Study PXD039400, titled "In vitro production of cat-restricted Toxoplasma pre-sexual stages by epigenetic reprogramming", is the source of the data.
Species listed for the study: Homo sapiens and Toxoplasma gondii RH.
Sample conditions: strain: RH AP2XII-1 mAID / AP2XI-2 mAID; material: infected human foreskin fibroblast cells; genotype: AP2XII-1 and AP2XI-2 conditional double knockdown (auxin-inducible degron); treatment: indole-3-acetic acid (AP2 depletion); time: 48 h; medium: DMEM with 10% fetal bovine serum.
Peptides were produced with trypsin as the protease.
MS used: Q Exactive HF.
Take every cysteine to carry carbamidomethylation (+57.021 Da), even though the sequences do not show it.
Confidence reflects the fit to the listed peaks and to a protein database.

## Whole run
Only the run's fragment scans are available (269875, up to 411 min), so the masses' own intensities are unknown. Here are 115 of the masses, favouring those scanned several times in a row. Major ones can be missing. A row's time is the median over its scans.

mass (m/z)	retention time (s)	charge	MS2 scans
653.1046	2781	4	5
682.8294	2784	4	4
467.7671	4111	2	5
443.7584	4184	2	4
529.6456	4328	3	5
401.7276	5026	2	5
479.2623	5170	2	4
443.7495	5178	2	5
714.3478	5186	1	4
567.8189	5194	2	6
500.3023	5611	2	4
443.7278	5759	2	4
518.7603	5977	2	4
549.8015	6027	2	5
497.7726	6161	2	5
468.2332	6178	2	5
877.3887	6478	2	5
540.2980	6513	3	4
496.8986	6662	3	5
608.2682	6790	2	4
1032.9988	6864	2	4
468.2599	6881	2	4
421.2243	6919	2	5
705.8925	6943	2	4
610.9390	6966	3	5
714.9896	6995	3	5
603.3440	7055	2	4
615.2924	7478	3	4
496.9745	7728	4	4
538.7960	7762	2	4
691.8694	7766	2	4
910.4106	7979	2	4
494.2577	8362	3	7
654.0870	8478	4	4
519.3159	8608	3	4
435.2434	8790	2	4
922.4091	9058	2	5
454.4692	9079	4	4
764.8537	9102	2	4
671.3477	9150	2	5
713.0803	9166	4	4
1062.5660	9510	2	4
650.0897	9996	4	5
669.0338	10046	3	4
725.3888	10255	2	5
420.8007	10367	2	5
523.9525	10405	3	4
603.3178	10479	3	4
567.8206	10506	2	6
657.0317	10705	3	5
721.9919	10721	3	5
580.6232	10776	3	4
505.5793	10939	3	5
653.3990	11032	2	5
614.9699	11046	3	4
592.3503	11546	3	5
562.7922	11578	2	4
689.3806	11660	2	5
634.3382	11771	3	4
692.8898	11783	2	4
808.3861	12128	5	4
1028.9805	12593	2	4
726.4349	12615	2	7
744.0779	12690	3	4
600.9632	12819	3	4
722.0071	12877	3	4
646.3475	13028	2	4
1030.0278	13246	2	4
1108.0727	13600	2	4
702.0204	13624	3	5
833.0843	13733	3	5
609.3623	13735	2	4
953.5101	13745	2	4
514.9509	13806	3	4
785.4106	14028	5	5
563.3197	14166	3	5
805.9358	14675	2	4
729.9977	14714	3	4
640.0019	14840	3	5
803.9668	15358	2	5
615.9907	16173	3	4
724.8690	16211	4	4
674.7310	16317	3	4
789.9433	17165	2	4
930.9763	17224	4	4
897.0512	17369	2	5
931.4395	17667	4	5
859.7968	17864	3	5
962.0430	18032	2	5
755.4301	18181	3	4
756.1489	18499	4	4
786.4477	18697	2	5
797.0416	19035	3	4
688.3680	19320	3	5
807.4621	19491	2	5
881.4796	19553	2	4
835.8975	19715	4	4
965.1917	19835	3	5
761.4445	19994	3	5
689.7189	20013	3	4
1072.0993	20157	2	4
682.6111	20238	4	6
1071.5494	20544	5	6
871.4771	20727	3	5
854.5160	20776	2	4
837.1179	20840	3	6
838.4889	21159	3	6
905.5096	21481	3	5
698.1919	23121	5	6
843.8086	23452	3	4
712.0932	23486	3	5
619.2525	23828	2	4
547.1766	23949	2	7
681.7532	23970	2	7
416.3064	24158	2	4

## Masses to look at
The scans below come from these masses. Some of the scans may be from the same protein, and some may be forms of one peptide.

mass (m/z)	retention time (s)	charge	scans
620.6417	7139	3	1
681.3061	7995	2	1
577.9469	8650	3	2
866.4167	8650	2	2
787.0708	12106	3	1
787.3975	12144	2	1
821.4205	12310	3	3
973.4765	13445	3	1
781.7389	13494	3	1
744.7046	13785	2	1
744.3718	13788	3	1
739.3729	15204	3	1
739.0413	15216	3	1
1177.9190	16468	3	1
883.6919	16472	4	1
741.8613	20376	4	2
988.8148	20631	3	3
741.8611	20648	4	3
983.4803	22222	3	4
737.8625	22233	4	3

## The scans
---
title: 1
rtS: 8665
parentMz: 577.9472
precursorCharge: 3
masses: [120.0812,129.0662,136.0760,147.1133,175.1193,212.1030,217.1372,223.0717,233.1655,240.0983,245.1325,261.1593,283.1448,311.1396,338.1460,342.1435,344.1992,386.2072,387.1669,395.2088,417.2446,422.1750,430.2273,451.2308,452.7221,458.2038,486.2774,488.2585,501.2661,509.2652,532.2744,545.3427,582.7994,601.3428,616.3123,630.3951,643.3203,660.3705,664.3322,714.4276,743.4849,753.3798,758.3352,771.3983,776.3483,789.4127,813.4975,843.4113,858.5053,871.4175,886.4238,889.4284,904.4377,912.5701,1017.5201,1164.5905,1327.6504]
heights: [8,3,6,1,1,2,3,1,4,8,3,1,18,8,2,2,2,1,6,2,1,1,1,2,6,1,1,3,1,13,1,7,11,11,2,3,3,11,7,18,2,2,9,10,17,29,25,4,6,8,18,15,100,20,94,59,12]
Interpreted peaks:
y(1) +K: 147.11
y(4) +RLE: 545.34
y(5) +D: 660.37
y(6) +E: 789.41
y(6) 2+: 395.21
y(7) +D: 904.44
y(7) 2+: 452.72
y(8) +L: 1017.52
y(8) 2+: 509.27
y(9) +F: 1164.59
y(9) 2+: 582.80
y(10) +Y: 1327.65
y(10) 2+: 664.33
y(6)-H2O: 771.40
y(6)-H2O 2+: 386.21
y(7)-H2O: 886.42
b(2)-H2O: 240.10
b(3)-H2O: 387.17
internal FL-CO: 233.17
internal FL: 261.16
internal FY-CO: 283.14
internal FY: 311.14
imm F: 120.08
imm Y: 136.08
First choice: EQFYFLDEDRLEK
Estimated probability: 99%
From: Proteasome subunit alpha type (BN1205_076410, B9PL62, Toxoplasma gondii)
Likely interfering peptide: MLVVLLQANR/2 at m/z 578.85, with y(1) 175.12, b(2) 245.13, b(3) 344.20, y(4) 488.26, y(5) 601.34, y(6) 714.43, y(7) 813.50, y(8) 912.57

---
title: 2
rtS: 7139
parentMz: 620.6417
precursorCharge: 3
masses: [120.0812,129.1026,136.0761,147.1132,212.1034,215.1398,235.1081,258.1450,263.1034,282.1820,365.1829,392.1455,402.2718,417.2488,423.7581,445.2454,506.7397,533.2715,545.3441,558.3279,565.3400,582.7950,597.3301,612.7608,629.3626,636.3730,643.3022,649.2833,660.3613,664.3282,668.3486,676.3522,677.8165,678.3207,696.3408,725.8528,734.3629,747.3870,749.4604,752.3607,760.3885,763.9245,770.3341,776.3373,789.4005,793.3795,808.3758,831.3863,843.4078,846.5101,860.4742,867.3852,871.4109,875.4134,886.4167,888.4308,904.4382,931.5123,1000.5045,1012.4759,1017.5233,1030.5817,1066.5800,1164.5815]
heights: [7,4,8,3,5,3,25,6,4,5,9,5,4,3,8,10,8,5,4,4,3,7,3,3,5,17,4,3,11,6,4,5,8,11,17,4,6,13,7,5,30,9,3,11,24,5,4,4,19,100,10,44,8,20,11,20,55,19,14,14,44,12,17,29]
Relative to scan 1, the neutral mass is about 128.08 Da heavier. The peaks in common include that scan's y(4), y(5), y(6), y(7), y(8), y(9), y(9) 2+ and y(10) 2+.
Interpreted peaks:
y(1) +K: 147.11
y(4) +RLE: 545.34
y(5) +D: 660.36
y(6) +E: 789.40
y(7) +D: 904.44
y(8) +L: 1017.52
y(9) +F: 1164.58
y(9) 2+: 582.80
y(10) 2+ +Y: 664.33
b(2) +KE: 258.15
b(4) +QF: 533.27
b(5) +Y: 696.34
b(6) +F: 843.41
y(1)-H2O: 129.10
y(7)-H2O: 886.42
y(8)-NH3: 1000.50
y(12)-NH3 2+: 793.38
b(5)-H2O: 678.32
b(10)-H2O 2+: 649.28
imm F: 120.08
imm Y: 136.08
First choice: KEQFYFLDEDRLEK
Estimated probability: 90%
From: Proteasome subunit alpha type (BN1205_076410, B9PL62, Toxoplasma gondii)
Likely interfering peptide: ATGYPLAYIAAK/2 at m/z 619.85, with y(4) 402.27, y(6) 636.37, y(7) 749.46, y(8) 846.51

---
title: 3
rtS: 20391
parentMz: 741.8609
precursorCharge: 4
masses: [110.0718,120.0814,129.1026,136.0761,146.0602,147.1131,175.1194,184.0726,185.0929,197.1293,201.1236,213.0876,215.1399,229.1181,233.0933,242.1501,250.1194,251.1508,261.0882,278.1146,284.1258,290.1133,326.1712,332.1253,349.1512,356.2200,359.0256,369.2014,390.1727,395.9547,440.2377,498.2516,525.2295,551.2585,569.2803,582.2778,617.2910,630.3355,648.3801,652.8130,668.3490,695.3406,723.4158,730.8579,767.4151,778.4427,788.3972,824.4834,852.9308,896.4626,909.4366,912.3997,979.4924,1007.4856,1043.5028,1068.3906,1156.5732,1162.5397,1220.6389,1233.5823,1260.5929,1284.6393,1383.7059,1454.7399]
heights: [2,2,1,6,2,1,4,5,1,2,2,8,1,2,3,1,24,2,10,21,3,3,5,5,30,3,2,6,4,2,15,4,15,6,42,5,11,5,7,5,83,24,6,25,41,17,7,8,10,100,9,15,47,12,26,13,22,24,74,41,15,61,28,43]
Interpreted peaks:
y(1) +R: 175.12
y(3) +GH: 369.20
y(4) +A: 440.24
y(5) +E: 569.28
y(6) +V: 668.35
y(7) +V: 767.42
y(8) +E: 896.46
y(9) +M(+15.99): 1043.50
y(10) +L: 1156.57
y(12) +GA: 1284.64
y(13) +V: 1383.71
y(14) +A: 1454.74
b(2) +NY: 278.11
b(3) +A: 349.15
y(9)-CH4SO: 979.49
y(12)-CH4SO: 1220.64
b(2)-NH3: 261.09
b(3)-NH3: 332.13
a(2): 250.12
internal PD-CO: 185.09
internal DL-CO: 201.12
internal PD: 213.09
internal DL: 229.12
internal GAL: 242.15
internal HL: 251.15
internal APD: 284.13
internal PDL: 326.17
internal LM(+15.99)E: 390.17
imm H: 110.07
imm Y: 136.08
First choice: NYAPDLDEDGAVHLAVGALM(+15.99)EVVEAGHR
Estimated probability: 99%
From: Proteasome subunit alpha type (BN1205_076410, B9PL62, Toxoplasma gondii)

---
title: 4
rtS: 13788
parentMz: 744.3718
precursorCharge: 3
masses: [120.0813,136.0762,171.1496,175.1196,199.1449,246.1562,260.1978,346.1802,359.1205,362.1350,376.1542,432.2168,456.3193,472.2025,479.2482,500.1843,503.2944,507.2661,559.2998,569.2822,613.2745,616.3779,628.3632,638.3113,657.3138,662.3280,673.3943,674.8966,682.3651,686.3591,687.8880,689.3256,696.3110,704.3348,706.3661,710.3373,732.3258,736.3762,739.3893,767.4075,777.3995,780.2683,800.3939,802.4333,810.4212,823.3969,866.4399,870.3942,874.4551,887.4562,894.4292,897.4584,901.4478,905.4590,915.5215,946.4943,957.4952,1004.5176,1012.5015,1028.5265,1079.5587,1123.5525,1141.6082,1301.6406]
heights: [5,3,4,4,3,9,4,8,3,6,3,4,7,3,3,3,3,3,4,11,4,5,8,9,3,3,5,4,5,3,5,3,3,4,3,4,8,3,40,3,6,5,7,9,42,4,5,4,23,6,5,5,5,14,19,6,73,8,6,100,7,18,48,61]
Interpreted peaks:
y(1) +R: 175.12
y(2) +A: 246.16
y(4) +AD: 432.22
y(5) +H: 569.28
y(6) +L: 682.37
y(7) +G: 739.39
y(8) +A: 810.42
y(9) +F: 957.50
y(9) 2+: 479.25
y(10) +A: 1028.53
y(11) +L: 1141.61
y(12) +C: 1301.64
b(2) +VV: 199.14
b(3) +M(+15.99): 346.18
a(2): 171.15
internal DEN: 359.12
internal M(+15.99)LD: 376.15
internal LDEN: 472.20
imm F: 120.08
First choice: VVM(+15.99)LDENLCLAFAGLHADAR
Estimated probability: 99%
From: Proteasome subunit alpha type (BN1205_076410, B9PL62, Toxoplasma gondii)

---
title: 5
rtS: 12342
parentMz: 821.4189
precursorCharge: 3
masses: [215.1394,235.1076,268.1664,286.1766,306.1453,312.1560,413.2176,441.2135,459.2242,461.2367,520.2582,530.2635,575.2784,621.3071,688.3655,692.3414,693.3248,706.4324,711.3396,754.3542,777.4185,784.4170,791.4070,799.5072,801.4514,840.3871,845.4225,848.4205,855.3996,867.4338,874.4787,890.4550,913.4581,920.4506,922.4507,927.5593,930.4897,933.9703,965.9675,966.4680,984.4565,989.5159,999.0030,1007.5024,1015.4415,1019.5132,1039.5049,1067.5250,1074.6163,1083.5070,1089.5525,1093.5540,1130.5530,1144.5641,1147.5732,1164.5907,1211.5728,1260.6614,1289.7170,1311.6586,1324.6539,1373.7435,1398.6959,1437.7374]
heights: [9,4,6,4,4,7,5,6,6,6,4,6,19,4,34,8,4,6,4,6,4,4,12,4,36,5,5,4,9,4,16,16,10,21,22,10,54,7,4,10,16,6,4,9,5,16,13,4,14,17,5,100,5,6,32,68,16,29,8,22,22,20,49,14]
Interpreted peaks:
y(5): 621.31
y(6) +A: 692.34
y(7) +Y: 855.40
y(8) +E: 984.46
y(9) +V: 1083.51
y(10) +Q: 1211.57
y(11) +L: 1324.65
y(12) +L: 1437.74
y(16) 2+: 922.45
y(17) 2+ +S: 965.97
y(18) 2+ +F: 1039.50
b(3) +AIT: 286.18
b(21) 2+: 1144.56
y(7)-CH4SO: 791.41
y(8)-CH4SO: 920.45
y(9)-CH4SO: 1019.51
y(10)-CH4SO: 1147.57
y(11)-CH4SO: 1260.66
y(12)-CH4SO: 1373.74
y(16)-CH4SO 2+: 890.46
y(16)-H2O 2+: 913.46
y(17)-CH4SO 2+: 933.97
y(20)-H2O 2+: 1130.55
b(3)-H2O: 268.17
b(10)-H2O: 1007.50
First choice: AITVFSPDGHLLQVEYAM(+15.99)EAVR
Estimated probability: 99%
From: Proteasome subunit alpha type (BN1205_076410, B9PL62, Toxoplasma gondii)
Likely interfering peptide: EISFAYEILNNAEK/2 at m/z 820.91, with y(4) 461.24, y(5) 575.28, y(6) 688.37, y(8) 930.49, y(9) 1093.55, y(10) 1164.59, y(11) 1311.66, y(12) 1398.70

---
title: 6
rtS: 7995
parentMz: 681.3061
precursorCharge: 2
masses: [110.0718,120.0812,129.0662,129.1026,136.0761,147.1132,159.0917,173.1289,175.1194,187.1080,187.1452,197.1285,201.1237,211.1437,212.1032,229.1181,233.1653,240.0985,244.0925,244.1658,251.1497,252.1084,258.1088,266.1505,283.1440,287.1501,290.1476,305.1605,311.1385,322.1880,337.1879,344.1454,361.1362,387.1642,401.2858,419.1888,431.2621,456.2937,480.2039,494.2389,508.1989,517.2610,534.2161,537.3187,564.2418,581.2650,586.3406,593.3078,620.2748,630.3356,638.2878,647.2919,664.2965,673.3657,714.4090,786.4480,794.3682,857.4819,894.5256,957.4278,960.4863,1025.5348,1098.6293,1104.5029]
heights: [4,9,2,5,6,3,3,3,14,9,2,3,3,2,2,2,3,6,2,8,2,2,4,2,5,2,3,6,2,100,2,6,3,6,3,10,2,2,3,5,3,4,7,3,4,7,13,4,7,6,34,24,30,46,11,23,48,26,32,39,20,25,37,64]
Compared with scan 1, this peptide measures about 370.22 Da lighter. Shifted by that mass: that scan's y(4) to 175.12 (y(1) here), y(5) to 290.15 (y(2) here), y(6) to 419.19 (y(3) here), y(7) to 534.22 (y(4) here), y(9) to 794.37 (y(6) here).
Interpreted peaks:
y(1) +R: 175.12
y(2) +D: 290.15
y(3) +E: 419.19
y(4) +D: 534.22
y(6) +FL: 794.37
y(7) +Y: 957.43
y(8) +F: 1104.50
b(2) +EQ: 258.11
b(2)-H2O: 240.10
b(3)-H2O: 387.16
imm F: 120.08
imm Y: 136.08
First choice: EQFYFLDEDR
Estimated probability: 99%
From: Proteasome subunit alpha type (BN1205_076410, B9PL62, Toxoplasma gondii)
Likely interfering peptide: DVEIELDKGALAISGERPK/3 at m/z 680.71, with y(1) 147.11, y(2) 244.17, b(3) 344.15, y(6) 673.37, y(7) 786.45, y(8) 857.48, y(11) 1098.63

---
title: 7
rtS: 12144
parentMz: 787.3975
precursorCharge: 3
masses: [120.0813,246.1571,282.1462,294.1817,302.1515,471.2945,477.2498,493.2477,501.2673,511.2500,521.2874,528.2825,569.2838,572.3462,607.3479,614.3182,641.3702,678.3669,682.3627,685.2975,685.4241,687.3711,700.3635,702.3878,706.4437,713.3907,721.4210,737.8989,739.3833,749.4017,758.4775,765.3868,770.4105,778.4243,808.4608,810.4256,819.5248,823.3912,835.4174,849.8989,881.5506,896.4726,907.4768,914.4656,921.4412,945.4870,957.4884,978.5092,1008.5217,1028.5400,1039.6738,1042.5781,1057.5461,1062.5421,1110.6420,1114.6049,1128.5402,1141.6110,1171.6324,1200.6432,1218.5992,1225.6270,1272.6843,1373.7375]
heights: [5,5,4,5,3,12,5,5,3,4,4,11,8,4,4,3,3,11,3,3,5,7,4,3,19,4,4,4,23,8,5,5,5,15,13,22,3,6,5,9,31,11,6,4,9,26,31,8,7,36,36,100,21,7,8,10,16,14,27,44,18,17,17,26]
Interpreted peaks:
y(2) +AR: 246.16
y(5) +HAD: 569.28
y(6) +L: 682.36
y(7) +G: 739.38
y(8) +A: 810.43
y(9) +F: 957.49
y(10) +A: 1028.54
y(11) +L: 1141.61
y(14) 2+ +N(+0.98)LC: 765.39
b(5) 2+: 294.18
b(6) +D: 702.39
imm F: 120.08
First choice: KVVM(+15.99)LDEN(+0.98)LCLAFAGLHADAR
Estimated probability: 45%
Competing matches: KVVM(+15.99)LDENLCLAFAGLHADAR via the M+1 peak (prob. 45%)
The extra dalton could be deamidation or an isotope peak.
From: Proteasome subunit alpha type (BN1205_076410, B9PL62, Toxoplasma gondii)

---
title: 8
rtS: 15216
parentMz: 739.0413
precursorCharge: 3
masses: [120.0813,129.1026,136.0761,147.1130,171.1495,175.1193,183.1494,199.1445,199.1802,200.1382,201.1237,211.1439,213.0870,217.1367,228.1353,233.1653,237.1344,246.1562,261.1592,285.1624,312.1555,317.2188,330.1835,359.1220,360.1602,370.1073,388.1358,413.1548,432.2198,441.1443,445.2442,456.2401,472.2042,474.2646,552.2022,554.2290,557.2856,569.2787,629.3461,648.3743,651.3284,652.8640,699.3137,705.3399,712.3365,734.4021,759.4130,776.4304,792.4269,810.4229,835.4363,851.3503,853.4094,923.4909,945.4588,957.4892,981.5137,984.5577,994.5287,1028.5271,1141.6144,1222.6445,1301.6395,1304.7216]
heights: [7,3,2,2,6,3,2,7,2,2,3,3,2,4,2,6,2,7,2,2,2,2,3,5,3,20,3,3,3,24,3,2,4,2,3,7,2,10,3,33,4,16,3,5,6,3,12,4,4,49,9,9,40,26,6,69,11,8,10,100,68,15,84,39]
Compared with scan 4, this peptide measures about 15.99 Da lighter. The peaks in common include scan 4's y(2), y(4), y(5), y(8), y(9), y(10), y(11) and y(12). Shifted by that mass: scan 4's b(3) to 330.18.
Interpreted peaks:
y(1) +R: 175.12
y(2) +A: 246.16
y(4) +AD: 432.22
y(5) +H: 569.28
y(8) +AGL: 810.42
y(9) +F: 957.49
y(10) +A: 1028.53
y(11) +L: 1141.61
y(12) +C: 1301.64
y(12) 2+: 651.33
b(2) +VV: 199.14
b(3) +M: 330.18
a(2): 171.15
internal NL-CO: 200.14
internal NL: 228.14
internal DEN: 359.12
internal MLD: 360.16
internal LDEN: 472.20
imm F: 120.08
First choice: VVMLDENLCLAFAGLHADAR
Estimated probability: 99%
From: Proteasome subunit alpha type (BN1205_076410, B9PL62, Toxoplasma gondii)

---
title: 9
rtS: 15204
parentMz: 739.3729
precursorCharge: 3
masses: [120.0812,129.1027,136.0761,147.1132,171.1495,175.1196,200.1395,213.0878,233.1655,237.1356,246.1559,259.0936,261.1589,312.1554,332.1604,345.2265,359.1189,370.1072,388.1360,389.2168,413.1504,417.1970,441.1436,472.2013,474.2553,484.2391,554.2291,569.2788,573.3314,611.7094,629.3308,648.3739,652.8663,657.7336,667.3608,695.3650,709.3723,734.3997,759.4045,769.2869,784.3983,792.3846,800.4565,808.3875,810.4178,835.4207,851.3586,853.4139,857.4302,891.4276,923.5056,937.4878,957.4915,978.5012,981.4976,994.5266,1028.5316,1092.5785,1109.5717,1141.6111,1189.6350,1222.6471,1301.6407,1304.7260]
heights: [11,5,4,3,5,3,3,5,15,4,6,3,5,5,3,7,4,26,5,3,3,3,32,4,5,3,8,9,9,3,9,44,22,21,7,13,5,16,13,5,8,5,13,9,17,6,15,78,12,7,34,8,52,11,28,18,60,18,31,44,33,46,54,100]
Interpreted peaks:
y(1) +R: 175.12
y(2) +A: 246.16
y(5) +HAD: 569.28
y(8) +AGL: 810.42
y(9) +F: 957.49
y(10) +A: 1028.53
y(11) +L: 1141.61
y(12) +C: 1301.64
a(2): 171.15
internal DEN: 359.12
internal FAGL: 389.22
internal LDEN: 472.20
imm F: 120.08
First choice: VVMLDENLCLAFAGLHADAR via the M+1 peak
Estimated probability: 85%
From: Proteasome subunit alpha type (BN1205_076410, B9PL62, Toxoplasma gondii)

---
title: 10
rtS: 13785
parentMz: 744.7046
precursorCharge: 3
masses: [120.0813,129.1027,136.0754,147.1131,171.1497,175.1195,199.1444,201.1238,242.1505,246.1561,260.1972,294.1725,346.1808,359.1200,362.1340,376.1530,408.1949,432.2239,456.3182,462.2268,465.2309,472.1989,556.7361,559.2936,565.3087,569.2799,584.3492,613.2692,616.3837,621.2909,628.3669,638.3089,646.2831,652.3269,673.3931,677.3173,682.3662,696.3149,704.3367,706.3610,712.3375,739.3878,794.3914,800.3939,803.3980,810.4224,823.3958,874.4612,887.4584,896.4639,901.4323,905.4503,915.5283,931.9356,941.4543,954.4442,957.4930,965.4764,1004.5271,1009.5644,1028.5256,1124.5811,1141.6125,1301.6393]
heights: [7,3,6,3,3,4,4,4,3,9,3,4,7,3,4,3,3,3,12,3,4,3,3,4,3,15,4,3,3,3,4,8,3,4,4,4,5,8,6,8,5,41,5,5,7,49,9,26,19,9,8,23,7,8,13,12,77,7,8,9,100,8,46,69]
Interpreted peaks:
y(1) +R: 175.12
y(2) +A: 246.16
y(4) +AD: 432.22
y(5) +H: 569.28
y(6) +L: 682.37
y(7) +G: 739.39
y(8) +A: 810.42
y(9) +F: 957.49
y(10) +A: 1028.53
y(11) +L: 1141.61
y(12) +C: 1301.64
b(2) +VV: 199.14
b(3) +M(+15.99): 346.18
y(11)-NH3: 1124.58
a(2): 171.15
internal AGL: 242.15
internal DEN: 359.12
internal M(+15.99)LD: 376.15
imm F: 120.08
First choice: VVM(+15.99)LDENLCLAFAGLHADAR via the M+1 peak
Estimated probability: 90%
Competing matches: VVM(+15.99)LDEN(+0.98)LCLAFAGLHADAR (prob. 5%)
The extra dalton could be deamidation or an isotope peak.
From: Proteasome subunit alpha type (BN1205_076410, B9PL62, Toxoplasma gondii)

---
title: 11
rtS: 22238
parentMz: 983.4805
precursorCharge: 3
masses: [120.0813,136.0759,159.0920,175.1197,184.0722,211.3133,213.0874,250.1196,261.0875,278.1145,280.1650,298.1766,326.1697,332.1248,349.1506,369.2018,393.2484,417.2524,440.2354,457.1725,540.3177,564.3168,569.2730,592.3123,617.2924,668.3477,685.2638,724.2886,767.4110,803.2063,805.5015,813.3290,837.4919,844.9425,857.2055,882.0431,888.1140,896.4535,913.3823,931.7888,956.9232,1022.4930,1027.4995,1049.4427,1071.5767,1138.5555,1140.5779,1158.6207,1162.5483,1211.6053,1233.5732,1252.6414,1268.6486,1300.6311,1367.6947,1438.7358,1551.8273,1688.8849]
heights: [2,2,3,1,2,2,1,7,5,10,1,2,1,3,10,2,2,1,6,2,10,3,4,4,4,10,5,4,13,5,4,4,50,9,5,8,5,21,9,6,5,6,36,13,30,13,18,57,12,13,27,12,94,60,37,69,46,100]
Against scan 3, this peptide measures about 15.99 Da lighter. Recurring here: that scan's b(3), y(1), y(3), y(4), y(5), y(6), y(7) and y(8). Shifted by that mass: scan 3's y(9) to 1027.50, y(10) to 1140.58, y(12) to 1268.65, y(13) to 1367.69, y(14) to 1438.74.
Interpreted peaks:
y(1) +R: 175.12
y(3) +GH: 369.20
y(4) +A: 440.24
y(5) +E: 569.27
y(6) +V: 668.35
y(7) +V: 767.41
y(8) +E: 896.45
y(9) +M: 1027.50
y(10) +L: 1140.58
y(11) +A: 1211.61
y(12) +G: 1268.65
y(13) +V: 1367.69
y(14) +A: 1438.74
y(15) +L: 1551.83
y(16) +H: 1688.88
y(16) 2+: 844.94
y(25) 2+: 1300.63
b(2) +NY: 278.11
b(3) +A: 349.15
y(6)-NH3 2+: 326.17
b(2)-NH3: 261.09
b(3)-NH3: 332.12
a(2): 250.12
internal PD: 213.09
internal PDLDED: 685.26
imm Y: 136.08
First choice: NYAPDLDEDGAVHLAVGALMEVVEAGHR
Estimated probability: 99%
From: Proteasome subunit alpha type (BN1205_076410, B9PL62, Toxoplasma gondii)

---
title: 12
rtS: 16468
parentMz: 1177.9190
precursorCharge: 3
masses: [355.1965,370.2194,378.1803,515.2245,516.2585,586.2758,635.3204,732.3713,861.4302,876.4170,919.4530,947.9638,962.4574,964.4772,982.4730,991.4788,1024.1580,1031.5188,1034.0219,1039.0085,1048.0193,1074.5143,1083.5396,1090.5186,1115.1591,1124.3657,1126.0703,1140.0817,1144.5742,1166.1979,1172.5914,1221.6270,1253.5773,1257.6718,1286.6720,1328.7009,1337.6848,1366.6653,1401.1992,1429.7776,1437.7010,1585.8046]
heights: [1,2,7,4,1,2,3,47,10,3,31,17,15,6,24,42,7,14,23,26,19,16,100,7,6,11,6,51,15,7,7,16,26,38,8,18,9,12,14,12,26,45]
Interpreted peaks:
y(3) +CAK: 378.18
y(6) +SGI: 635.32
y(7) +P: 732.37
y(9) +TE: 962.46
y(10) +Q: 1090.52
y(11) +Y: 1253.58
y(12) +L: 1366.67
y(13) +A: 1437.70
b(4): 370.22
b(10): 1031.52
b(10) 2+: 516.26
b(12) +LI: 1257.67
b(13) +A: 1328.70
b(16) +GAE: 1585.80
b(18) 2+ +HD: 919.45
b(19) 2+ +G: 947.96
b(20) 2+ +S: 991.48
b(21) 2+ +I: 1048.02
b(22) 2+ +A: 1083.54
b(23) 2+ +L: 1140.08
b(24) 2+ +Y: 1221.63
b(20)-H2O 2+: 982.47
b(21)-H2O 2+: 1039.01
internal PSGI: 355.20
internal PSGIC: 515.22
First choice: GGVRPFGLSCLIAGAEHDGSIALYQTEPSGICAK
Estimated probability: 99%
From: Proteasome subunit alpha type (BN1205_076410, B9PL62, Toxoplasma gondii)

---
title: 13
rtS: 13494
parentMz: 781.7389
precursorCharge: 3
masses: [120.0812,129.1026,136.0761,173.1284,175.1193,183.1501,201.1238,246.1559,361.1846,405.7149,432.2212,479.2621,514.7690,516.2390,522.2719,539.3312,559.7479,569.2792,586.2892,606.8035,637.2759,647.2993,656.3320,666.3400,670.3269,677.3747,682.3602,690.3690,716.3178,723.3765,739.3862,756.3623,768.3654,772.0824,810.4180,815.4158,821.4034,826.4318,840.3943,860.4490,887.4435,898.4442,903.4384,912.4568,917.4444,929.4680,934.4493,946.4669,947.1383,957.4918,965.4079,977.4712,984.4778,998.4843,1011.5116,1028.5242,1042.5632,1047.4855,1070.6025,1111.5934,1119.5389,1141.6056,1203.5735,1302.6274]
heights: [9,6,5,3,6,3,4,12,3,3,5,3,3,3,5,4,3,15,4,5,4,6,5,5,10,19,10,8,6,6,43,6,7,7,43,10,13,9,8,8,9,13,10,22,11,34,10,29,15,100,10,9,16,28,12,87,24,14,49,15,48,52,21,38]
Relative to scan 8, the neutral mass is about 128.09 Da heavier. The peaks in common include scan 8's y(1), y(2), y(4), y(5), y(8), y(9), y(10) and y(11).
Interpreted peaks:
y(1) +R: 175.12
y(2) +A: 246.16
y(3) +D: 361.18
y(4) +A: 432.22
y(5) +H: 569.28
y(6) +L: 682.36
y(7) +G: 739.39
y(8) +A: 810.42
y(8) 2+: 405.71
y(9) +F: 957.49
y(10) +A: 1028.52
y(10) 2+: 514.77
y(11) +L: 1141.61
b(8): 929.47
b(9) +L: 1042.56
y(10)-NH3: 1011.51
y(17)-H2O 2+: 934.45
b(8)-NH3: 912.46
imm F: 120.08
First choice: KVVMLDENLCLAFAGLHADAR
Estimated probability: 99%
From: Proteasome subunit alpha type (BN1205_076410, B9PL62, Toxoplasma gondii)

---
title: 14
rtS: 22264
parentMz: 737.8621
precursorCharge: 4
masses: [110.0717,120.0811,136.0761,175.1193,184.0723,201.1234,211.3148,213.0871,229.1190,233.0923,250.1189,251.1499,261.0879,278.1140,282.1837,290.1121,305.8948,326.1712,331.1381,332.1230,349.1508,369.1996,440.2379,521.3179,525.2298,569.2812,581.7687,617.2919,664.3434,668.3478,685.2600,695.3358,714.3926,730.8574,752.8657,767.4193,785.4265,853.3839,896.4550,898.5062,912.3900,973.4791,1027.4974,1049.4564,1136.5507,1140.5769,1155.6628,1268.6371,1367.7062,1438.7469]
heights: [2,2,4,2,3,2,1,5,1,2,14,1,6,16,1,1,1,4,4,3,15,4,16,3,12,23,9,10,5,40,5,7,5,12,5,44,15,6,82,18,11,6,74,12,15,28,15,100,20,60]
The same neutral mass as scan 11, in a different charge state and at about the same time. Recurring here: scan 11's y(6), y(7), y(8), y(9), y(10), y(12), y(13) and y(14).
Interpreted peaks:
y(1) +R: 175.12
y(3) +GH: 369.20
y(4) +A: 440.24
y(5) +E: 569.28
y(6) +V: 668.35
y(7) +V: 767.42
y(8) +E: 896.46
y(9) +M: 1027.50
y(10) +L: 1140.58
y(12) +GA: 1268.64
y(13) +V: 1367.71
y(14) +A: 1438.75
b(2) +NY: 278.11
b(3) +A: 349.15
b(2)-NH3: 261.09
b(3)-H2O: 331.14
b(3)-NH3: 332.12
a(2): 250.12
internal DL-CO: 201.12
internal PD: 213.09
internal DL: 229.12
internal HL: 251.15
internal PDL: 326.17
imm H: 110.07
imm Y: 136.08
First choice: NYAPDLDEDGAVHLAVGALMEVVEAGHR
Estimated probability: 99%
From: Proteasome subunit alpha type (BN1205_076410, B9PL62, Toxoplasma gondii)

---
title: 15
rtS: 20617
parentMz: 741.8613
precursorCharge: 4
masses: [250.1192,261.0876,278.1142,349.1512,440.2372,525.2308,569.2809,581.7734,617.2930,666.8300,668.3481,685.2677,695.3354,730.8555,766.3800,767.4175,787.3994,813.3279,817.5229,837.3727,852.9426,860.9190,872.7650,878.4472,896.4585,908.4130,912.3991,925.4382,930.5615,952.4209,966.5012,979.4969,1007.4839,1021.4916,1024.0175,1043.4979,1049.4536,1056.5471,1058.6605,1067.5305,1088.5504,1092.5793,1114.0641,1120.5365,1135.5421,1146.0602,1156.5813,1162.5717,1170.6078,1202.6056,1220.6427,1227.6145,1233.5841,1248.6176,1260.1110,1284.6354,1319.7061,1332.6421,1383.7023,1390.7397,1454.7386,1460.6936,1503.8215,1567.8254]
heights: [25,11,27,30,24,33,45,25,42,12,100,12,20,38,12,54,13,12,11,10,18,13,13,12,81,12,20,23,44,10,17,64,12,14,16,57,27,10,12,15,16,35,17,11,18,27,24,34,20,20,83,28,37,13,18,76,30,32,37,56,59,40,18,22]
Same precursor as scan 3, but 4 min later. Recurring here: scan 3's y(6), y(7), y(8), y(9), y(10), y(12), y(13) and y(14).
Interpreted peaks:
y(4): 440.24
y(5) +E: 569.28
y(6) +V: 668.35
y(7) +V: 767.42
y(8) +E: 896.46
y(9) +M(+15.99): 1043.50
y(10) +L: 1156.58
y(11) +A: 1227.61
y(12) +G: 1284.64
y(13) +V: 1383.70
y(14) +A: 1454.74
y(15) +L: 1567.83
y(16) 2+ +H: 852.94
y(19) 2+ +GAV: 966.50
y(20) 2+ +D: 1024.02
y(21) 2+ +E: 1088.55
y(22) 2+ +D: 1146.06
y(23) 2+ +L: 1202.61
y(24) 2+ +D: 1260.11
y(25) 3+ +P: 872.77
b(2) +NY: 278.11
b(3) +A: 349.15
y(8)-H2O: 878.45
y(9)-CH4SO: 979.50
y(10)-CH4SO: 1092.58
y(12)-CH4SO: 1220.64
y(13)-CH4SO: 1319.71
y(14)-CH4SO: 1390.74
y(15)-CH4SO: 1503.82
y(21)-CH4SO 2+: 1056.55
y(22)-CH4SO 2+: 1114.06
y(23)-CH4SO 2+: 1170.61
b(2)-NH3: 261.09
a(2): 250.12
internal PDLDED: 685.27
First choice: NYAPDLDEDGAVHLAVGALM(+15.99)EVVEAGHR
Estimated probability: 99%
From: Proteasome subunit alpha type (BN1205_076410, B9PL62, Toxoplasma gondii)

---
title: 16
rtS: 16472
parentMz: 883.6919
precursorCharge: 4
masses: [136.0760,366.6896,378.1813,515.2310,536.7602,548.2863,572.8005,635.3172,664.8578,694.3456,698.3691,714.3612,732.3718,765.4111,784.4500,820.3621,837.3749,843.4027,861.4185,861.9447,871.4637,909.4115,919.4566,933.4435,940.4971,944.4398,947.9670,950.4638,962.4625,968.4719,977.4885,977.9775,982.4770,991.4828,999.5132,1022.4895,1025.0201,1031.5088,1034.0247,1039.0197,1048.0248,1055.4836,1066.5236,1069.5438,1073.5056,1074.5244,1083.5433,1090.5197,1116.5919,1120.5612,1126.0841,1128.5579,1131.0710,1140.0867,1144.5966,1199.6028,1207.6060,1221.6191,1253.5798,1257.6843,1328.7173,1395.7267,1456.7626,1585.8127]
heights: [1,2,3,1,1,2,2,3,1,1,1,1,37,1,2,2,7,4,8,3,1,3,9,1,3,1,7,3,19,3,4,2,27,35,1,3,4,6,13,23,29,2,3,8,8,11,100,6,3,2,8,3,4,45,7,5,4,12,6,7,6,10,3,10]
The same neutral mass as scan 12, in a different charge state and at about the same time. Shared peaks include that scan's b(23) 2+, b(24) 2+, y(3), y(6), y(7), y(9), y(10) and y(11).
Interpreted peaks:
y(3) +CAK: 378.18
y(5) +GI: 548.29
y(6) +S: 635.32
y(7) +P: 732.37
y(7) 2+: 366.69
y(8) +E: 861.42
y(9) +T: 962.46
y(10) +Q: 1090.52
y(11) +Y: 1253.58
y(29) 3+: 1022.49
b(8): 784.45
b(10) +SC: 1031.51
b(11) +L: 1144.60
b(11) 2+: 572.80
b(12) +I: 1257.68
b(13) +A: 1328.72
b(13) 2+: 664.86
b(15) +GA: 1456.76
b(16) +E: 1585.81
b(17) 2+ +H: 861.94
b(18) 2+ +D: 919.46
b(19) 2+ +G: 947.97
b(20) 2+ +S: 991.48
b(21) 2+ +I: 1048.02
b(22) 2+ +A: 1083.54
b(23) 2+ +L: 1140.09
b(24) 2+ +Y: 1221.62
y(7)-H2O: 714.36
y(8)-H2O: 843.40
y(10)-NH3: 1073.51
y(10)-H2O 2+: 536.76
b(20)-H2O 2+: 982.48
b(21)-H2O 2+: 1039.02
b(23)-H2O 2+: 1131.07
internal PSGIC: 515.23
imm Y: 136.08
First choice: GGVRPFGLSCLIAGAEHDGSIALYQTEPSGICAK
Estimated probability: 99%
From: Proteasome subunit alpha type (BN1205_076410, B9PL62, Toxoplasma gondii)

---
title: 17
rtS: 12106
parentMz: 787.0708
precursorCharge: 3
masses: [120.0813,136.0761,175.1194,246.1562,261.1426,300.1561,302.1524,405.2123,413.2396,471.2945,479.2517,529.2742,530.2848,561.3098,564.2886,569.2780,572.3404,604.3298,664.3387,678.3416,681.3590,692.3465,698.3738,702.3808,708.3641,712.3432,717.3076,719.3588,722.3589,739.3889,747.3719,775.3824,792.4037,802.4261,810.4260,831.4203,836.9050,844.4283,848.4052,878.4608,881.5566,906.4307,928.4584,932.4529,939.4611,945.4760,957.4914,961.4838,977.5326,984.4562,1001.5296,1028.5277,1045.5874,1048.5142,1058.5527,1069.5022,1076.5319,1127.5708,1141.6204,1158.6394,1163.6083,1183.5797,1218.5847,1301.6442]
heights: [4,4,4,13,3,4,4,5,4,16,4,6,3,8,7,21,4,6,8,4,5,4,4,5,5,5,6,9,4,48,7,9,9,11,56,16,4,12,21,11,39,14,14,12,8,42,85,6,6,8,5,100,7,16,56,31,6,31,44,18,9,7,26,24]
Against scan 13, the neutral mass is about 16.00 Da heavier. Shared peaks include scan 13's y(1), y(2), y(5), y(7), y(8), y(9), y(10) and y(11). Shifted by that mass: that scan's b(8) to 945.48, b(9) to 1058.55.
Interpreted peaks:
y(1) +R: 175.12
y(2) +A: 246.16
y(5) +HAD: 569.28
y(7) +GL: 739.39
y(8) +A: 810.43
y(9) +F: 957.49
y(9) 2+: 479.25
y(10) +A: 1028.53
y(11) +L: 1141.62
y(12) +C: 1301.64
b(6): 702.38
b(7) +E: 831.42
b(8) +N: 945.48
b(9) +L: 1058.55
b(10) +C: 1218.58
b(13) 2+ +LAF: 775.38
y(7)-NH3: 722.36
y(8)-H2O: 792.40
y(9)-H2O: 939.46
b(8)-NH3: 928.46
b(19)-H2O 2+: 1048.51
imm F: 120.08
First choice: KVVM(+15.99)LDENLCLAFAGLHADAR
Estimated probability: 99%
From: Proteasome subunit alpha type (BN1205_076410, B9PL62, Toxoplasma gondii)
Likely interfering peptide: AVELLGDIVQNCSLEDSQIEK/3 at m/z 787.40, with b(3) 300.16, b(4) 413.24, y(5) 604.33, b(7) 698.37, y(6) 719.36, y(7) 848.41, y(8) 961.48

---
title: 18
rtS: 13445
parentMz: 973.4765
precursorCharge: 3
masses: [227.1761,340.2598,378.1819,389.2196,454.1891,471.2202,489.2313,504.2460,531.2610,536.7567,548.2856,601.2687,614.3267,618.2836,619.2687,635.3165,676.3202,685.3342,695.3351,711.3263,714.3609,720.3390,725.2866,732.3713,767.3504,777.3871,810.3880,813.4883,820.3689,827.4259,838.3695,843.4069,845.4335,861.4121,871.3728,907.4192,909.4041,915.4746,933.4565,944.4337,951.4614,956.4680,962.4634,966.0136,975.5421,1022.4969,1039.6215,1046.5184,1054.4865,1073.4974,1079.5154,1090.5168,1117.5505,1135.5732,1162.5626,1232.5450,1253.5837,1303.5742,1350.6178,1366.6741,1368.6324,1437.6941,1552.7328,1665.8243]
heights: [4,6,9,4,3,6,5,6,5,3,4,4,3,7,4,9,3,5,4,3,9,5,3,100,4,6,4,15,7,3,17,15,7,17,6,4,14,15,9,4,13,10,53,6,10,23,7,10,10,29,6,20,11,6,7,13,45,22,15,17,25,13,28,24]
Compared with scan 12, this peptide measures about 613.33 Da lighter. Shared peaks include scan 12's y(3), y(6), y(7), y(9), y(10), y(11), y(12) and y(13).
Interpreted peaks:
y(3) +CAK: 378.18
y(5) +GI: 548.29
y(6) +S: 635.32
y(7) +P: 732.37
y(8) +E: 861.41
y(9) +T: 962.46
y(10) +Q: 1090.52
y(11) +Y: 1253.58
y(12) +L: 1366.67
y(13) +A: 1437.69
b(5): 531.26
b(14): 1368.63
b(16) +IA: 1552.73
b(17) +L: 1665.82
y(6)-NH3: 618.28
y(7)-H2O: 714.36
y(8)-H2O: 843.41
y(10)-NH3: 1073.50
y(10)-H2O 2+: 536.76
b(14)-H2O: 1350.62
internal LI: 227.18
First choice: GLSCLIAGAEHDGSIALYQTEPSGICAK
Estimated probability: 90%
From: Proteasome subunit alpha type (BN1205_076410, B9PL62, Toxoplasma gondii)

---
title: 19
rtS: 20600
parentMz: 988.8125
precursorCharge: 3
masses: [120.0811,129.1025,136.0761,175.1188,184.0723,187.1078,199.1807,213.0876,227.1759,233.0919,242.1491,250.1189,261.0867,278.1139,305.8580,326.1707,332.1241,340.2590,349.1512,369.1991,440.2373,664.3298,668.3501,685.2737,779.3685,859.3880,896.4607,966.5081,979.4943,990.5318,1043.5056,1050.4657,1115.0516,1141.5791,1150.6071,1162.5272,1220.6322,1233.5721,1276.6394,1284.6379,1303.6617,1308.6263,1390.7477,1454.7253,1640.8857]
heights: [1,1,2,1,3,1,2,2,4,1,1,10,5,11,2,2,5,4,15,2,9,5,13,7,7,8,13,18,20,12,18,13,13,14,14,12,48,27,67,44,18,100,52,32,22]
Same neutral mass as scan 15, at another charge and at about the same time. Recurring here: scan 15's b(3), y(4), y(6), y(8), y(9), y(12), y(14) and y(19) 2+.
Interpreted peaks:
y(1) +R: 175.12
y(3) +GH: 369.20
y(4) +A: 440.24
y(6) +VE: 668.35
y(8) +EV: 896.46
y(9) +M(+15.99): 1043.51
y(12) +GAL: 1284.64
y(14) +AV: 1454.73
y(19) 2+: 966.51
y(25) 2+: 1308.63
b(2) +NY: 278.11
b(3) +A: 349.15
y(9)-CH4SO: 979.49
y(12)-CH4SO: 1220.63
y(14)-CH4SO: 1390.75
y(16)-CH4SO: 1640.89
y(25)-CH4SO 2+: 1276.64
b(2)-NH3: 261.09
b(3)-NH3: 332.12
a(2): 250.12
internal PD: 213.09
internal GAL: 242.15
internal PDL: 326.17
imm Y: 136.08
First choice: NYAPDLDEDGAVHLAVGALM(+15.99)EVVEAGHR
Estimated probability: 90%
From: Proteasome subunit alpha type (BN1205_076410, B9PL62, Toxoplasma gondii)

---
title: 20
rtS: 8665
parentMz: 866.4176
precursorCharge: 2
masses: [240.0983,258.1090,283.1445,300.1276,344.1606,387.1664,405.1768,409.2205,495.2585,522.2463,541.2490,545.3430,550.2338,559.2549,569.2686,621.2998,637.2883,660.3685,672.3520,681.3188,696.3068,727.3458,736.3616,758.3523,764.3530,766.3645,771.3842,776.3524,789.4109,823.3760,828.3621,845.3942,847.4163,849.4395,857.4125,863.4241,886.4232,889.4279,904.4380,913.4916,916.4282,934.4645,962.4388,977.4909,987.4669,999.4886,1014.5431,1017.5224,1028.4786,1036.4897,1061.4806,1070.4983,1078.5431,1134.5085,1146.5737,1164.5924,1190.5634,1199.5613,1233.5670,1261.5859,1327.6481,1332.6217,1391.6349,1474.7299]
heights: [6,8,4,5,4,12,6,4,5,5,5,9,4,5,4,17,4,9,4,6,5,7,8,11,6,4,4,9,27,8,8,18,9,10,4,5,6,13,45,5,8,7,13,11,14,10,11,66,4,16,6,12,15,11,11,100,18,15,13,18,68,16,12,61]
Same neutral mass as scan 1, in a different charge state and at about the same time. The peaks in common include scan 1's y(4), y(5), y(6), y(7), y(8), y(9) and y(10).
Interpreted peaks:
y(4): 545.34
y(5) +D: 660.37
y(6) +E: 789.41
y(7) +D: 904.44
y(8) +L: 1017.52
y(9) +F: 1164.59
y(10) +Y: 1327.65
y(11) +F: 1474.73
b(2) +EQ: 258.11
b(3) +F: 405.18
y(7)-H2O: 886.42
y(9)-H2O: 1146.57
b(2)-H2O: 240.10
b(3)-H2O: 387.17
b(4)-H2O: 550.23
precursor-H2O 2+: 857.41
First choice: EQFYFLDEDRLEK
Estimated probability: 99%
From: Proteasome subunit alpha type (BN1205_076410, B9PL62, Toxoplasma gondii)
Likely interfering peptide: TSELDDLAAQTSAYM(+15.99)AASHPDFSR/3 at m/z 867.39, with y(3) 409.22, y(5) 621.30, b(8) 845.39, b(9) 916.43, y(9) 987.47, y(10) 1134.51

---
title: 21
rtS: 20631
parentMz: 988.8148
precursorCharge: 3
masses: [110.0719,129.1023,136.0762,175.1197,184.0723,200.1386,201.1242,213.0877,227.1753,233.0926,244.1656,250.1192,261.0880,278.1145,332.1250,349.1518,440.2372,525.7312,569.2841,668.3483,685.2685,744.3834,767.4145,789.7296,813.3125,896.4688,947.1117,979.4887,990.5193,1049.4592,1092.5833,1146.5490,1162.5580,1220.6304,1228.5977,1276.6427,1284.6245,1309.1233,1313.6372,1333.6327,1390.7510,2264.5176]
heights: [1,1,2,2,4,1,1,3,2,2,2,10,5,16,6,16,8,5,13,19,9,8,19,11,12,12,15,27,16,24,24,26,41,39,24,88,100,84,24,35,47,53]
The same neutral mass as scan 15, in a different charge state and at about the same time. Shared peaks include that scan's b(2), b(3), y(4), y(5), y(6), y(7), y(8) and y(12).
Interpreted peaks:
y(1) +R: 175.12
y(4) +AGH: 440.24
y(5) +E: 569.28
y(6) +V: 668.35
y(7) +V: 767.41
y(8) +E: 896.47
y(12): 1284.62
b(2) +NY: 278.11
b(3) +A: 349.15
y(10)-CH4SO: 1092.58
y(14)-CH4SO: 1390.75
b(2)-NH3: 261.09
b(3)-NH3: 332.13
a(2): 250.12
internal PDLDED: 685.27
imm H: 110.07
imm Y: 136.08
First choice: NYAPDLDEDGAVHLAVGALM(+15.99)EVVEAGHR
Estimated probability: 90%
From: Proteasome subunit alpha type (BN1205_076410, B9PL62, Toxoplasma gondii)

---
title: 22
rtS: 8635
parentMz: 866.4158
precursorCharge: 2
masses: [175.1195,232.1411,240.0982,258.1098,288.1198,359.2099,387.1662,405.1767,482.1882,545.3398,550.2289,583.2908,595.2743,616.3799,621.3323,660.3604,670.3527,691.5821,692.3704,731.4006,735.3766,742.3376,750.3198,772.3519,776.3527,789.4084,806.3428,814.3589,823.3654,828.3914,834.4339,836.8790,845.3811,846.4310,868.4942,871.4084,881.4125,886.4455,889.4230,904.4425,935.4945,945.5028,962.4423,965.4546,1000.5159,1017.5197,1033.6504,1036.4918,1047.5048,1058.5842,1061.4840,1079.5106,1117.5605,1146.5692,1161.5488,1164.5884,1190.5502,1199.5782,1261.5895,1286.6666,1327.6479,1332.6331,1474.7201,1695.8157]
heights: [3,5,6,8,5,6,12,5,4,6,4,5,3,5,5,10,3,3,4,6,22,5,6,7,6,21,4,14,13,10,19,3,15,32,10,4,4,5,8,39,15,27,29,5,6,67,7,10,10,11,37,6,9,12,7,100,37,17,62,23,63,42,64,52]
The same neutral mass as scan 1, at another charge. Recurring here: scan 1's y(4), y(5), y(6), y(7), y(8), y(9) and y(10).
Interpreted peaks:
y(4): 545.34
y(5) +D: 660.36
y(6) +E: 789.41
y(7) +D: 904.44
y(8) +L: 1017.52
y(9) +F: 1164.59
y(10) +Y: 1327.65
y(11) +F: 1474.72
b(2) +EQ: 258.11
b(3) +F: 405.18
b(6) +YFL: 828.39
y(9)-H2O: 1146.57
b(2)-H2O: 240.10
b(3)-H2O: 387.17
b(4)-H2O: 550.23
First choice: EQFYFLDEDRLEK
Estimated probability: 99%
From: Proteasome subunit alpha type (BN1205_076410, B9PL62, Toxoplasma gondii)

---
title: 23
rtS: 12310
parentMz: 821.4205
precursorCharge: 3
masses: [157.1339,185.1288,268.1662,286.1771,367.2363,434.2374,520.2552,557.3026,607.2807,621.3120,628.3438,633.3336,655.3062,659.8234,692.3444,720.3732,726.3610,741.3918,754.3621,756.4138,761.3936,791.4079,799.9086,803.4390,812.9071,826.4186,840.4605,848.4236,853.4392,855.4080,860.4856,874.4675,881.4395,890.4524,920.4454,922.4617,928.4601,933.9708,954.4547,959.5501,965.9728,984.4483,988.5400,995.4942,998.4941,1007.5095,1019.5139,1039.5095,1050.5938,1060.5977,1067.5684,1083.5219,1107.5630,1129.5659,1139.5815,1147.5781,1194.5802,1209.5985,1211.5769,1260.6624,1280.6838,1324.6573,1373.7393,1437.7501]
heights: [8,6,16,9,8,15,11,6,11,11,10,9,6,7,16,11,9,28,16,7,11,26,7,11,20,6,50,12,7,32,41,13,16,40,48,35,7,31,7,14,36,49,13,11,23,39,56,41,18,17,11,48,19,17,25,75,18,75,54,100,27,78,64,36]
The same precursor as scan 5. Recurring here: scan 5's y(8), y(9), y(10), y(11), y(12), y(16) 2+, y(17) 2+ and y(18) 2+.
Interpreted peaks:
y(5): 621.31
y(6) +A: 692.34
y(7) +Y: 855.41
y(8) +E: 984.45
y(9) +V: 1083.52
y(10) +Q: 1211.58
y(11) +L: 1324.66
y(12) +L: 1437.75
y(16) 2+: 922.46
y(17) 2+ +S: 965.97
y(18) 2+ +F: 1039.51
y(19) 3+ +V: 726.36
y(20) 2+ +T: 1139.58
b(2) +AI: 185.13
b(3) +T: 286.18
y(6)-CH4SO: 628.34
y(7)-CH4SO: 791.41
y(10)-CH4SO: 1147.58
y(11)-CH4SO: 1260.66
y(17)-CH4SO 2+: 933.97
y(20)-CH4SO 2+: 1107.56
b(3)-H2O: 268.17
b(4)-H2O: 367.24
b(10)-H2O: 1007.51
a(2): 157.13
internal PDGHL: 520.26
First choice: AITVFSPDGHLLQVEYAM(+15.99)EAVR
Estimated probability: 99%
From: Proteasome subunit alpha type (BN1205_076410, B9PL62, Toxoplasma gondii)

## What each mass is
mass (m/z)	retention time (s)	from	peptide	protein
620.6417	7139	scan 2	KEQFYFLDEDRLEK	Proteasome subunit alpha type (B9PL62)
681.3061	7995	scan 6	EQFYFLDEDR	Proteasome subunit alpha type (B9PL62)
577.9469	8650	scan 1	EQFYFLDEDRLEK	Proteasome subunit alpha type (B9PL62)
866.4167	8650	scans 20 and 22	EQFYFLDEDRLEK	Proteasome subunit alpha type (B9PL62)
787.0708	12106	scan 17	KVVM(+15.99)LDENLCLAFAGLHADAR	Proteasome subunit alpha type (B9PL62)
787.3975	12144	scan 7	KVVM(+15.99)LDEN(+0.98)LCLAFAGLHADAR (uncertain)	Proteasome subunit alpha type (B9PL62)
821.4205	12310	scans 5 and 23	AITVFSPDGHLLQVEYAM(+15.99)EAVR	Proteasome subunit alpha type (B9PL62)
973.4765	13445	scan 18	GLSCLIAGAEHDGSIALYQTEPSGICAK	Proteasome subunit alpha type (B9PL62)
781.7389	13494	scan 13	KVVMLDENLCLAFAGLHADAR	Proteasome subunit alpha type (B9PL62)
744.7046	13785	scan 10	VVM(+15.99)LDENLCLAFAGLHADAR via the M+1 peak	Proteasome subunit alpha type (B9PL62)
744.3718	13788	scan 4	VVM(+15.99)LDENLCLAFAGLHADAR	Proteasome subunit alpha type (B9PL62)
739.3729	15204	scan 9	VVMLDENLCLAFAGLHADAR via the M+1 peak	Proteasome subunit alpha type (B9PL62)
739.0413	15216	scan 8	VVMLDENLCLAFAGLHADAR	Proteasome subunit alpha type (B9PL62)
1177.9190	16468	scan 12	GGVRPFGLSCLIAGAEHDGSIALYQTEPSGICAK	Proteasome subunit alpha type (B9PL62)
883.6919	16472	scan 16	GGVRPFGLSCLIAGAEHDGSIALYQTEPSGICAK	Proteasome subunit alpha type (B9PL62)
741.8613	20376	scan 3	NYAPDLDEDGAVHLAVGALM(+15.99)EVVEAGHR	Proteasome subunit alpha type (B9PL62)
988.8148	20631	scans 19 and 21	NYAPDLDEDGAVHLAVGALM(+15.99)EVVEAGHR	Proteasome subunit alpha type (B9PL62)
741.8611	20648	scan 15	NYAPDLDEDGAVHLAVGALM(+15.99)EVVEAGHR	Proteasome subunit alpha type (B9PL62)
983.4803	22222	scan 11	NYAPDLDEDGAVHLAVGALMEVVEAGHR	Proteasome subunit alpha type (B9PL62)
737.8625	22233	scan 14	NYAPDLDEDGAVHLAVGALMEVVEAGHR	Proteasome subunit alpha type (B9PL62)

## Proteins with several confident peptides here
- Scans 1, 2, 3, 4, 5, 6, 7, 8, 9, 10, 11, 12, 13, 14, 15, 16, 17, 18, 19, 20, 21, 22 and 23: 9 peptides of Proteasome subunit alpha type (BN1205_076410, B9PL62, Toxoplasma gondii). These scans cover residues 6-27, 61-81, 122-155, 175-202 and 211-224 of its 245 residues.